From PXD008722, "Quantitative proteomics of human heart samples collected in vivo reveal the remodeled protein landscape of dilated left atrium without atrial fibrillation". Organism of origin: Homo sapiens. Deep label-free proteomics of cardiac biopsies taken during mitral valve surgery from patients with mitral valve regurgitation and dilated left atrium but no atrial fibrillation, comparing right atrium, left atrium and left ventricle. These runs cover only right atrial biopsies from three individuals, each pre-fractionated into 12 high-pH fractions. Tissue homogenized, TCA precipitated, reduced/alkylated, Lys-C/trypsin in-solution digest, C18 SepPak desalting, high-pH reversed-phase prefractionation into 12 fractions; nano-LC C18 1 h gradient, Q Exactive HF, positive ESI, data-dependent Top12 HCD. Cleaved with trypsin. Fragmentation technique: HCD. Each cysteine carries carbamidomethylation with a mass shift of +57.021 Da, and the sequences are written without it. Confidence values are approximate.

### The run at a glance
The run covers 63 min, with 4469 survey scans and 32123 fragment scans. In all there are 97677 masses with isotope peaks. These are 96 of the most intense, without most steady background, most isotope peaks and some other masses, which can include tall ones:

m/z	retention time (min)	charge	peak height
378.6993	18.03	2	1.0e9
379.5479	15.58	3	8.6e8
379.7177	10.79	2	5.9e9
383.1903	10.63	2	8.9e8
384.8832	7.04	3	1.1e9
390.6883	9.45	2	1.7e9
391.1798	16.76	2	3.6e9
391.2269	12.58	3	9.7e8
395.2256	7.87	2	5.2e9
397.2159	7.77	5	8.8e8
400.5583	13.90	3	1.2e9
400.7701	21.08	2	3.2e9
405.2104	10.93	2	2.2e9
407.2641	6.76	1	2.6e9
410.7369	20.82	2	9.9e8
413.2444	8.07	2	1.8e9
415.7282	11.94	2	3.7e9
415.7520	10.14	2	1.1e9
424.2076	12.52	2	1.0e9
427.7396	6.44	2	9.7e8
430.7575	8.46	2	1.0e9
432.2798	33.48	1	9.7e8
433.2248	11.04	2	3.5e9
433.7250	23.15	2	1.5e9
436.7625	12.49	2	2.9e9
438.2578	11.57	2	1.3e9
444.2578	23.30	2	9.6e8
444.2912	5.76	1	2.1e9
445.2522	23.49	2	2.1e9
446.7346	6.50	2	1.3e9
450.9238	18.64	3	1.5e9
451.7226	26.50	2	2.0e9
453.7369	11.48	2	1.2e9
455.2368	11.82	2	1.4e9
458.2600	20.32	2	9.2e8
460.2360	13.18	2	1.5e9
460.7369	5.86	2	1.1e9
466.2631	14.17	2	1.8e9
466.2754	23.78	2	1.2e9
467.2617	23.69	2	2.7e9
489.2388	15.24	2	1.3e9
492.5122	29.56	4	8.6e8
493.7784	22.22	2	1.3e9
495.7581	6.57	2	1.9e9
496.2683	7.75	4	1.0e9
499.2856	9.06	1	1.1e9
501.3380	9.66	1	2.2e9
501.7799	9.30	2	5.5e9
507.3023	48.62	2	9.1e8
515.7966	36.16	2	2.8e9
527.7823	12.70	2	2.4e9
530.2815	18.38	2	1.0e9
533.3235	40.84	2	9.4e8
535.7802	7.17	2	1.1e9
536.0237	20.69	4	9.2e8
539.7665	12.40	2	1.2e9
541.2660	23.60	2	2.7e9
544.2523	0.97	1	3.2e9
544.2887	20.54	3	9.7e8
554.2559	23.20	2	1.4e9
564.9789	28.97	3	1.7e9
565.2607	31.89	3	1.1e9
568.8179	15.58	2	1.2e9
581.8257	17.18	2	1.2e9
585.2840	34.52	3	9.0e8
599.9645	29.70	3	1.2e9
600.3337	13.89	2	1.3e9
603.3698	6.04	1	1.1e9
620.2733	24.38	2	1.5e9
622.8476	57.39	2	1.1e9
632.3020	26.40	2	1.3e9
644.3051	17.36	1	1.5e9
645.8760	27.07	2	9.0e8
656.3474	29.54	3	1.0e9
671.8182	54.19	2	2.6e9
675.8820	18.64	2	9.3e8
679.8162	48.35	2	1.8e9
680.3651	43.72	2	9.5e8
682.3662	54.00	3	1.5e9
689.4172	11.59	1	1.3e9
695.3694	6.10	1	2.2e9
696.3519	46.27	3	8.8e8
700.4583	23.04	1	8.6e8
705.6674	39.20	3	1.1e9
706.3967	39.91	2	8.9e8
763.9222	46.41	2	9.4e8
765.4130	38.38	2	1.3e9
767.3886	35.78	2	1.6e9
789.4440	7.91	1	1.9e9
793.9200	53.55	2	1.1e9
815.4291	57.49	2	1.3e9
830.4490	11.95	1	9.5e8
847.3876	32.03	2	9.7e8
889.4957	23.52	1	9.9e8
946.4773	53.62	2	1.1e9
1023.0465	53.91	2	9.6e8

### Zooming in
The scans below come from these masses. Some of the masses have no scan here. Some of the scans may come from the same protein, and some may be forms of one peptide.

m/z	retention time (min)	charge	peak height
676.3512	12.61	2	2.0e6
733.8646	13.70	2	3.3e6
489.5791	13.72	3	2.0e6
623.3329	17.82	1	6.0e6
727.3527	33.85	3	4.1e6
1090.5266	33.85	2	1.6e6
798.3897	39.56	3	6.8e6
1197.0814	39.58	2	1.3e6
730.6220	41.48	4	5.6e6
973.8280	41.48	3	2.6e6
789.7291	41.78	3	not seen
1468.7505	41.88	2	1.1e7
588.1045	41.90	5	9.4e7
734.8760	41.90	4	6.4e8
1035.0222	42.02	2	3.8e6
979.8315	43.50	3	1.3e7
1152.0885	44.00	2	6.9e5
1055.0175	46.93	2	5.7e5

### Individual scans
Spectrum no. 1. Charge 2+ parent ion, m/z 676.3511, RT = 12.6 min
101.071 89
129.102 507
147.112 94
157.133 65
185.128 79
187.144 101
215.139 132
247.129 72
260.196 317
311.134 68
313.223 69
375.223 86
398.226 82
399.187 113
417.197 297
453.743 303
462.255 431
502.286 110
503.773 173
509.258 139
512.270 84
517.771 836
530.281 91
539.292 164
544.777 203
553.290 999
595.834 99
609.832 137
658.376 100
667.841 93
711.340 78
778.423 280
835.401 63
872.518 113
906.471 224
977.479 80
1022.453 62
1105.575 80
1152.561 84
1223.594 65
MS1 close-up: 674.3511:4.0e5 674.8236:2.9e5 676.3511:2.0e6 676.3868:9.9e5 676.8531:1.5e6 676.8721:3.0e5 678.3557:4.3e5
Rank 1: KALQEAHQQALD
Confidence: firm
Protein: Myosin-6 (MYH6, P13533) (or a close relative)
Matched peaks: 101.071 [imm Q], 157.133 [int(AL-CO)], 185.128 [int(AL)], 247.129 [y2], 313.223 [b3], 453.743 [b8++], 509.258 [b9-NH3++], 517.771 [b9++], 544.777 [b10-NH3++], 553.290 [b10++], 609.832 [b11++], 667.841 [precursor-NH3++], 711.340 [y6], 778.423 [b7], 906.471 [b8], 1022.453 [y9-NH3], 1105.575 [b10], 1152.561 [y10], 1223.594 [y11]

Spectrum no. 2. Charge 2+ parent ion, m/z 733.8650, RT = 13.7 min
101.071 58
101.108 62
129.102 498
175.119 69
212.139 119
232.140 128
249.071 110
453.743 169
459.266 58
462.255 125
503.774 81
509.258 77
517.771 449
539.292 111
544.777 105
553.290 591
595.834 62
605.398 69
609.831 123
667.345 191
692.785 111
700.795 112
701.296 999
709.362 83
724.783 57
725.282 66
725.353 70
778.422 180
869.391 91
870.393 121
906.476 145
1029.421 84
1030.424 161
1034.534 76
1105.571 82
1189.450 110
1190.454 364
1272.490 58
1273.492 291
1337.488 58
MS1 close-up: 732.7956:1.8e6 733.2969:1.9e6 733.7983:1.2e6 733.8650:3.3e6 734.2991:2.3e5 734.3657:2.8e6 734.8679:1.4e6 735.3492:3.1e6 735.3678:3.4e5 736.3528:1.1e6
Relative to scan 1, the neutral mass is about 115.03 Da heavier. The peaks in common include that scan's b7, b8, b8++, b9++, b10, b10++ and b11++.
Rank 1: KALQEAHQQALDD
Confidence: firm
Protein: Myosin-6 (MYH6, P13533) (or a close relative)
Matched peaks: 101.071 [imm Q], 101.108 [a1], 249.071 [y2], 453.743 [b8++], 509.258 [b9-NH3++], 517.771 [b9++], 544.777 [b10-NH3++], 553.290 [b10++], 609.831 [b11++], 667.345 [b12++], 725.353 [precursor-NH3++], 778.422 [b7], 906.476 [b8], 1034.534 [b9], 1105.571 [b10]

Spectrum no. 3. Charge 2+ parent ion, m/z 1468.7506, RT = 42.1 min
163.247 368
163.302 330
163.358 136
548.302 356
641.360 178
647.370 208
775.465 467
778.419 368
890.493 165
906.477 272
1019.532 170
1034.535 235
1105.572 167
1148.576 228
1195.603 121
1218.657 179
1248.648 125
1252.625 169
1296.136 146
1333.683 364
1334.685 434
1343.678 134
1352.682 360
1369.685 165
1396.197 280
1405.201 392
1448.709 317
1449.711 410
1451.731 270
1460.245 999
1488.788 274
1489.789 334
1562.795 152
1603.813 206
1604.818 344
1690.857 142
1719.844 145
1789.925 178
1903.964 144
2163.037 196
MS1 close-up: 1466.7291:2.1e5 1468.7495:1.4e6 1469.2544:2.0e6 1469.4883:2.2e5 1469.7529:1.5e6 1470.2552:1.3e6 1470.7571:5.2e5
Relative to scan 2, this peptide measures about 1469.77 Da heavier. Shared peaks include scan 2's b7, b8, b9 and b10.
Rank 1: KALQEAHQQALDDLQVEEDKVNSLSK
Confidence: firm
Protein: Myosin-6 (MYH6, P13533)
Matched peaks: 548.302 [y5], 641.360 [b6], 647.370 [y6], 775.465 [y7], 778.419 [b7], 890.493 [y8], 906.477 [b8], 1019.532 [y9], 1034.535 [b9], 1105.572 [b10], 1148.576 [y10], 1218.657 [b11], 1333.683 [b12], 1334.685 [b12 isotope], 1343.678 [b24-NH3++], 1396.197 [y25-NH3++], 1448.709 [b13], 1449.711 [b13 isotope], 1460.245 [precursor-NH3++], 1488.788 [y13], 1489.789 [y13 isotope], 1603.813 [y14], 1604.818 [y14 isotope]

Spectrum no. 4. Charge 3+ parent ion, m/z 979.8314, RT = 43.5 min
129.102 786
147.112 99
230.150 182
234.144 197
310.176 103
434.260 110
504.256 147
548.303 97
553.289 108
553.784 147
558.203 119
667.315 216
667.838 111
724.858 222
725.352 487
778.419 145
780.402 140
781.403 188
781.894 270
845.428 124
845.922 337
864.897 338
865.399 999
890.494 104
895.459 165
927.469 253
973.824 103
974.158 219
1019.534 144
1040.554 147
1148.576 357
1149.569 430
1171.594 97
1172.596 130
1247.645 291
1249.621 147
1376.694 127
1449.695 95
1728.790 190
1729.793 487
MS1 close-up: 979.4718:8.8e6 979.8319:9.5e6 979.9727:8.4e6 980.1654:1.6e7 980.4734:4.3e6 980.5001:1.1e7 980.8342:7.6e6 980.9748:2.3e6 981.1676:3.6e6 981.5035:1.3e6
Rank 1: KALQEAHQ(+0.98)QALDDLQVEEDKVNSLSK
Confidence: tentative
Could also be: KALQEAHQQ(+0.98)ALDDLQVEEDKVNSLSK, tentative
Localization is not certain.
Protein: Myosin-6 (MYH6, P13533)
Matched peaks, assuming the first: 129.102 [y1-H2O], 147.112 [y1], 234.144 [y2], 434.260 [y4], 548.303 [y5], 553.784 [b10++], 667.838 [b12++], 725.352 [b13++], 778.419 [b7], 781.894 [b14++], 845.922 [b15++], 890.494 [y8], 895.459 [b16++], 973.824 [precursor-H2O+++], 974.158 [precursor-NH3+++], 1019.534 [y9], 1148.576 [y10], 1247.645 [y11], 1449.695 [b13]

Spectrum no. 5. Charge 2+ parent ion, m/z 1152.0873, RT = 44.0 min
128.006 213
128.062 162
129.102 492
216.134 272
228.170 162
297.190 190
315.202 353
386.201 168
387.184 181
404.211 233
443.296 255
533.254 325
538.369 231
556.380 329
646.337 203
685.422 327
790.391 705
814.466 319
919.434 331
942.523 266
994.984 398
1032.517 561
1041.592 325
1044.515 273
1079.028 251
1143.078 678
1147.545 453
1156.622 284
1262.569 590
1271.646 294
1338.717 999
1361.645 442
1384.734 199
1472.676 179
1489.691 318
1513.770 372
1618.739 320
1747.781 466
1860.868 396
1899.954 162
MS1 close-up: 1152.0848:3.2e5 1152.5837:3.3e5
Rank 1: SKVKLEQ(+0.98)QVDDLEGSLEQEK
Confidence: firm
Protein: Myosin-6 (MYH6, P13533)
Matched peaks: 129.102 [y1-H2O], 216.134 [b2], 228.170 [int(KV)], 297.190 [b3-H2O], 315.202 [b3], 386.201 [y3-H2O], 387.184 [y3-NH3], 404.211 [y3], 443.296 [b4], 533.254 [y4], 538.369 [b5-H2O], 556.380 [b5], 646.337 [y5], 685.422 [b6], 790.391 [y7], 814.466 [b7], 919.434 [y8], 942.523 [b8], 994.984 [y17++], 1032.517 [y9], 1041.592 [b9], 1044.515 [y18++], 1079.028 [b19++], 1143.078 [precursor-H2O++], 1147.545 [y10], 1156.622 [b10], 1262.569 [y11], 1271.646 [b11], 1361.645 [y12], 1384.734 [b12], 1472.676 [y13-NH3], 1489.691 [y13], 1513.770 [b13], 1618.739 [y14], 1747.781 [y15], 1860.868 [y16], 1899.954 [b17]

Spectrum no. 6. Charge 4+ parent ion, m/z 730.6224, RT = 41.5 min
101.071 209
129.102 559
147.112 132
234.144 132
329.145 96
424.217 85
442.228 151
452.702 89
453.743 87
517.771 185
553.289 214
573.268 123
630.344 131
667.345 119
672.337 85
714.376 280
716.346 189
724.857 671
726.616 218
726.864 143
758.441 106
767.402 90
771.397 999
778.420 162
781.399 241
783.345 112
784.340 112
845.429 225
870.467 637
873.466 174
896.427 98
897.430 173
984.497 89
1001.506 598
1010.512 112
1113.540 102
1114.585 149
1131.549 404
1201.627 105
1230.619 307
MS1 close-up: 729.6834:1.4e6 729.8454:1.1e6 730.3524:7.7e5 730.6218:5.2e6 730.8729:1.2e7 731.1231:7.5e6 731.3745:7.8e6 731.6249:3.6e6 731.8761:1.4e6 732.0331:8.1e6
Relative to scan 3, the neutral mass is about 17.03 Da lighter. Recurring here: scan 3's b7. Shifted by that mass: that scan's y6 to 630.344, y7 to 758.441, y8 to 873.466, y10 to 1131.549.
Rank 1: KALQEAHQQALDDLQVEEDKVN(-17.03)SLSK
Confidence: fair
Protein: Myosin-6 (MYH6, P13533), if the peptide is right
Matched peaks: 101.071 [imm Q], 129.102 [y1-H2O], 147.112 [y1], 234.144 [y2], 329.145 [int(QEA)], 442.228 [int(ALQE)], 453.743 [b8++], 517.771 [b9++], 553.289 [b10++], 630.344 [y6], 667.345 [b12++], 716.346 [b13-NH3++], 724.857 [b13++], 758.441 [y7], 778.420 [b7], 781.399 [b14++], 845.429 [b15++], 873.466 [y8], 984.497 [y9-H2O], 1113.540 [y10-H2O], 1131.549 [y10], 1201.627 [b11-NH3], 1230.619 [y11]

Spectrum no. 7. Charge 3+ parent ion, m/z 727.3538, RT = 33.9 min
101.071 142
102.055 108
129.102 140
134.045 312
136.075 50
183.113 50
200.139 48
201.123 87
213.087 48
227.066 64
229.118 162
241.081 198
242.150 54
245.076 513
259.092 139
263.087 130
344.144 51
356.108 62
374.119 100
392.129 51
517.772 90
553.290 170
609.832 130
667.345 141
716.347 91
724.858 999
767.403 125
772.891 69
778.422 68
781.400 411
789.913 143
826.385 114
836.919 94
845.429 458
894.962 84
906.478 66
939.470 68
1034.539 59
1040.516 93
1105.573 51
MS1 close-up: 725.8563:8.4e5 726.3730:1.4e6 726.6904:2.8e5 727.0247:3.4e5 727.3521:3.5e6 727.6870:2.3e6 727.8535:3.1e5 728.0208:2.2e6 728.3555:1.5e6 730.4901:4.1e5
Against scan 2, the neutral mass is about 713.32 Da heavier. Recurring here: scan 2's b7, b8, b9, b9++, b10, b10++, b11++ and b12++.
Rank 1: KALQEAHQQALDDLQVEED
Confidence: firm
Protein: Myosin-6 (MYH6, P13533)
Matched peaks: 101.071 [imm Q], 102.055 [imm E], 134.045 [y1], 183.113 [b2-NH3], 200.139 [b2], 201.123 [int(LD-CO)], 229.118 [int(LD)], 241.081 [int(EE-H2O)], 242.150 [int(LQ)], 245.076 [y2-H2O], 259.092 [int(EE)], 263.087 [y2], 344.144 [int(LDD)], 374.119 [y3-H2O], 392.129 [y3], 517.772 [b9++], 553.290 [b10++], 609.832 [b11++], 667.345 [b12++], 716.347 [b13-NH3++], 724.858 [b13++], 772.891 [b14-NH3++], 778.422 [b7], 781.400 [b14++], 836.919 [b15-NH3++], 845.429 [b15++], 894.962 [b16++], 906.478 [b8], 1034.539 [b9], 1105.573 [b10]

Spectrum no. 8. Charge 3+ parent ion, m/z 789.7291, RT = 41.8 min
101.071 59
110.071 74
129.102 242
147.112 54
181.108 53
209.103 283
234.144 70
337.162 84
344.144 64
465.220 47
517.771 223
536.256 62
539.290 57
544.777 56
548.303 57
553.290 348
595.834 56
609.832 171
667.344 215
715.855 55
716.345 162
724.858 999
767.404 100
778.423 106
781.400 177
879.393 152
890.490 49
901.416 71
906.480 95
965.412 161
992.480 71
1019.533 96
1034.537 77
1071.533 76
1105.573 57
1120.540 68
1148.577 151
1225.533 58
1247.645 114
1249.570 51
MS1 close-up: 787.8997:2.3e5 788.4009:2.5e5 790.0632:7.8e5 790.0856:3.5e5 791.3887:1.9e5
Relative to scan 3, the neutral mass is about 569.32 Da lighter. Shared peaks include scan 3's y5, y8, y9 and y10. Moved by the same mass: scan 3's b7 to 209.103 (b2 here), b8 to 337.162 (b3 here), b9 to 465.220 (b4 here), b10 to 536.256 (b5 here), b13 to 879.393 (b8 here).
Rank 1: AHQQALDDLQVEEDKVNSLSK
Confidence: firm
Protein: Myosin-6 (MYH6, P13533)
Matched peaks: 101.071 [imm Q], 110.071 [imm H], 129.102 [y1-H2O], 147.112 [y1], 181.108 [a2], 209.103 [b2], 234.144 [y2], 337.162 [b3], 344.144 [int(LDD)], 465.220 [b4], 536.256 [b5], 548.303 [y5], 879.393 [b8], 890.490 [y8], 992.480 [b9], 1019.533 [y9], 1071.533 [y19-NH3++], 1120.540 [b10], 1148.577 [y10], 1247.645 [y11]

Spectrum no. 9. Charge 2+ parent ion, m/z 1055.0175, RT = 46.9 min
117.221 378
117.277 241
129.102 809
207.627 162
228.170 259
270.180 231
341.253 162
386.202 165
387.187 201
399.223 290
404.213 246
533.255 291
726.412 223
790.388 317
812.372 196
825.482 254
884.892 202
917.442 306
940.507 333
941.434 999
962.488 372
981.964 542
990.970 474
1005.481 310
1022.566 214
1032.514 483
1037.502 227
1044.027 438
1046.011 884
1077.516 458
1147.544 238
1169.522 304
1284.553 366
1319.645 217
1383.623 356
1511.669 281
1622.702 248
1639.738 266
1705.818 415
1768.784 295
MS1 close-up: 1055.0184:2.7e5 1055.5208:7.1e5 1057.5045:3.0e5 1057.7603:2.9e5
Relative to scan 5, this peptide measures about 194.14 Da lighter. The peaks in common include scan 5's y3, y4, y7 and y9. Moved by the same mass, divided by the ion's charge: scan 5's b11 to 1077.516 (b9 here), b13 to 1319.645 (b11 here), b17 to 1705.818 (b15 here), b19++ to 981.964 (b17++ here).
Rank 1: VKLEQQVDDLEGSLEQEK with a sodium ion in place of a proton (+21.982 Da); the site is not settled
Confidence: good
Protein: Myosin-6 (MYH6, P13533) (or a close relative)
Matched peaks: 129.102 [y1-H2O], 228.170 [b2], 341.253 [b3], 386.202 [y3-H2O], 387.187 [y3-NH3], 404.213 [y3], 533.255 [y4], 726.412 [b6], 790.388 [y7], 825.482 [b7], 884.892 [y15++], 917.442 [b16++], 940.507 [b8], 941.434 [y16++], 981.964 [b17++], 1005.481 [y17++], 1032.514 [y9], 1046.011 [precursor-H2O++], 1077.516 [b9], 1169.522 [y10], 1284.553 [y11], 1319.645 [b11], 1383.623 [y12], 1511.669 [y13], 1622.702 [y14-NH3], 1639.738 [y14], 1705.818 [b15], 1768.784 [y15]

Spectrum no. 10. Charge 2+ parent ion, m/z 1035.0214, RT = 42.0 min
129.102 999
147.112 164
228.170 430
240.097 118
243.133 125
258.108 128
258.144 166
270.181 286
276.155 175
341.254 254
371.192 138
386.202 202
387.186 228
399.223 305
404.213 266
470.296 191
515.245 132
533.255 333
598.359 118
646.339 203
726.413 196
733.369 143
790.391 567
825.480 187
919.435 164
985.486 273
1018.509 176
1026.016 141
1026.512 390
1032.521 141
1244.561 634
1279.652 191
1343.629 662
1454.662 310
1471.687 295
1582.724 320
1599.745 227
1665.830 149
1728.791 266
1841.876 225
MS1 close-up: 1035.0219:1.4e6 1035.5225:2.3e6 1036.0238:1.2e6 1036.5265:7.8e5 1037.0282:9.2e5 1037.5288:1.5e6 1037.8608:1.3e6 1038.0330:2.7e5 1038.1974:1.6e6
Rank 1: VKLEQQVD(-18.01)DLEGSLEQEK
Confidence: tentative
Could also be: VKLEQQVDD(-18.01)LEGSLEQEK, tentative
Localization is not certain.
Protein: Myosin-6 (MYH6, P13533) (or a close relative)
Matched peaks, assuming the first: 129.102 [y1-H2O], 147.112 [y1], 228.170 [b2], 240.097 [int(EQ-H2O)], 243.133 [int(LE)], 258.108 [int(EQ)], 258.144 [y2-H2O], 276.155 [y2], 341.254 [b3], 371.192 [int(LEQ)], 386.202 [y3-H2O], 387.186 [y3-NH3], 404.213 [y3], 470.296 [b4], 515.245 [y4-H2O], 533.255 [y4], 598.359 [b5], 646.339 [y5], 726.413 [b6], 733.369 [y6], 790.391 [y7], 825.480 [b7], 919.435 [y8], 985.486 [y17++], 1026.016 [precursor-H2O++], 1026.512 [precursor-NH3++], 1032.521 [y9], 1244.561 [y11], 1279.652 [b11], 1343.629 [y12], 1454.662 [y13-NH3], 1471.687 [y13], 1582.724 [y14-NH3], 1599.745 [y14], 1665.830 [b15], 1728.791 [y15], 1841.876 [y16]

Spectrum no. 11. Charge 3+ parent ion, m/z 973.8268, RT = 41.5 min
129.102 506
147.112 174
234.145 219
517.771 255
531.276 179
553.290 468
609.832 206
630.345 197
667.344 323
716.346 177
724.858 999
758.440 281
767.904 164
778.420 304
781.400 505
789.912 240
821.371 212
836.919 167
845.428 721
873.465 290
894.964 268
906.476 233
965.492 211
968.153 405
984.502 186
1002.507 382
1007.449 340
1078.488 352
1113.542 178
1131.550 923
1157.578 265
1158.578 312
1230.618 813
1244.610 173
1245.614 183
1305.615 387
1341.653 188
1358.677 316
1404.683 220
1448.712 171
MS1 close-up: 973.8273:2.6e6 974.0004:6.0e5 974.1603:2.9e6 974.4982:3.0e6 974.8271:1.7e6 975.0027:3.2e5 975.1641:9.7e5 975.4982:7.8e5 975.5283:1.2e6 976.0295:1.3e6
Compared with scan 3, this peptide measures about 17.03 Da lighter. Shared peaks include that scan's b7, b8 and b13. Moved by the same mass: that scan's y5 to 531.276, y6 to 630.345, y7 to 758.440, y8 to 873.465, y9 to 1002.507.
Rank 1: KALQEAHQQALDDLQVEEDKVN(-17.03)SLSK
Confidence: fair
Protein: Myosin-6 (MYH6, P13533), if the peptide is right
Matched peaks: 129.102 [y1-H2O], 147.112 [y1], 234.145 [y2], 517.771 [b9++], 531.276 [y5], 553.290 [b10++], 609.832 [b11++], 630.345 [y6], 667.344 [b12++], 716.346 [b13-NH3++], 724.858 [b13++], 758.440 [y7], 778.420 [b7], 781.400 [b14++], 836.919 [b15-NH3++], 845.428 [b15++], 873.465 [y8], 894.964 [b16++], 906.476 [b8], 968.153 [precursor-NH3+++], 984.502 [y9-H2O], 1002.507 [y9], 1113.542 [y10-H2O], 1131.550 [y10], 1230.618 [y11], 1341.653 [y12-NH3], 1358.677 [y12], 1448.712 [b13]

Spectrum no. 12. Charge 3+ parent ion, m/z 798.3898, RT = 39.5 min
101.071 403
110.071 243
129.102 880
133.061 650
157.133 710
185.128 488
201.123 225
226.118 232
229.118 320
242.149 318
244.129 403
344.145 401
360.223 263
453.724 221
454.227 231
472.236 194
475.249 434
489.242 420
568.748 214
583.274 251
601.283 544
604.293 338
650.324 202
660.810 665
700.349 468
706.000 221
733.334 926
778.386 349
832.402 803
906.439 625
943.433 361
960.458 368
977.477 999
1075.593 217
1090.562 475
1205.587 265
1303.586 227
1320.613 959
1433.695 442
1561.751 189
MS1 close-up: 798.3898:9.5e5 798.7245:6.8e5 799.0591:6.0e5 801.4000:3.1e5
Rank 1: ALQEAHQQALDDLQVEEDKVN
Confidence: firm
Protein: Myosin-6 (MYH6, P13533)
Matched peaks: 101.071 [imm Q], 110.071 [imm H], 133.061 [y1], 157.133 [a2], 185.128 [b2], 201.123 [int(LD-CO)], 229.118 [int(LD)], 242.149 [int(LQ)], 244.129 [int(DK)], 344.145 [int(LDD)], 360.223 [y3], 453.724 [b8++], 454.227 [b8++ isotope], 472.236 [int(EDKV)], 475.249 [y4], 489.242 [b9++], 604.293 [y5], 650.324 [b6], 660.810 [b12++], 733.334 [y6], 778.386 [b7], 832.402 [y7], 906.439 [b8], 943.433 [y8-NH3], 960.458 [y8], 977.477 [b9], 1090.562 [b10], 1205.587 [b11], 1303.586 [y11], 1320.613 [b12], 1433.695 [b13], 1561.751 [b14]

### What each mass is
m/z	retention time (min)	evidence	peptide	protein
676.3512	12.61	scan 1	KALQEAHQQALD	MYH6 (or a close relative)
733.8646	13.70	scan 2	KALQEAHQQALDD	MYH6 (or a close relative)
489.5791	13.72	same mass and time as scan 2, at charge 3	KALQEAHQQALDD	MYH6 (or a close relative)
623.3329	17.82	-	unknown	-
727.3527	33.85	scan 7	KALQEAHQQALDDLQVEED	MYH6
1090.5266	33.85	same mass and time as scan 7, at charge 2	KALQEAHQQALDDLQVEED	MYH6
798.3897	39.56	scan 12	ALQEAHQQALDDLQVEEDKVN	MYH6
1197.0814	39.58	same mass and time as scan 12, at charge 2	ALQEAHQQALDDLQVEEDKVN	MYH6
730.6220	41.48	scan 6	KALQEAHQQALDDLQVEEDKVN(-17.03)SLSK (uncertain)	MYH6, if the peptide is right
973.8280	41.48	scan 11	KALQEAHQQALDDLQVEEDKVN(-17.03)SLSK (uncertain)	MYH6, if the peptide is right
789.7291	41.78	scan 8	AHQQALDDLQVEEDKVNSLSK	MYH6
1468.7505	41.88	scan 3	KALQEAHQQALDDLQVEEDKVNSLSK	MYH6
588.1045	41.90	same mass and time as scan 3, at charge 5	KALQEAHQQALDDLQVEEDKVNSLSK	MYH6
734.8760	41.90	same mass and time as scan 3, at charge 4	KALQEAHQQALDDLQVEEDKVNSLSK	MYH6
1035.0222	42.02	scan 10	VKLEQQVD(-18.01)DLEGSLEQEK (site uncertain)	MYH6 (or a close relative)
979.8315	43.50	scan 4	KALQEAHQ(+0.98)QALDDLQVEEDKVNSLSK (site uncertain)	MYH6
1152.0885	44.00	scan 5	SKVKLEQ(+0.98)QVDDLEGSLEQEK	MYH6
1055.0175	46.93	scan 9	VKLEQQVDDLEGSLEQEK with a sodium ion in place of a proton (+21.982 Da) (unlocalised)	MYH6 (or a close relative)

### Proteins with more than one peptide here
- Scans 1, 2, 3, 4, 5, 7, 8, 9, 10 and 12: 8 peptides of Myosin-6 (MYH6, P13533). These scans cover residues 999-1044 of its 1939 residues. 3 of the peptides could also come from a close relative. Scans 6 and 11 may belong here too.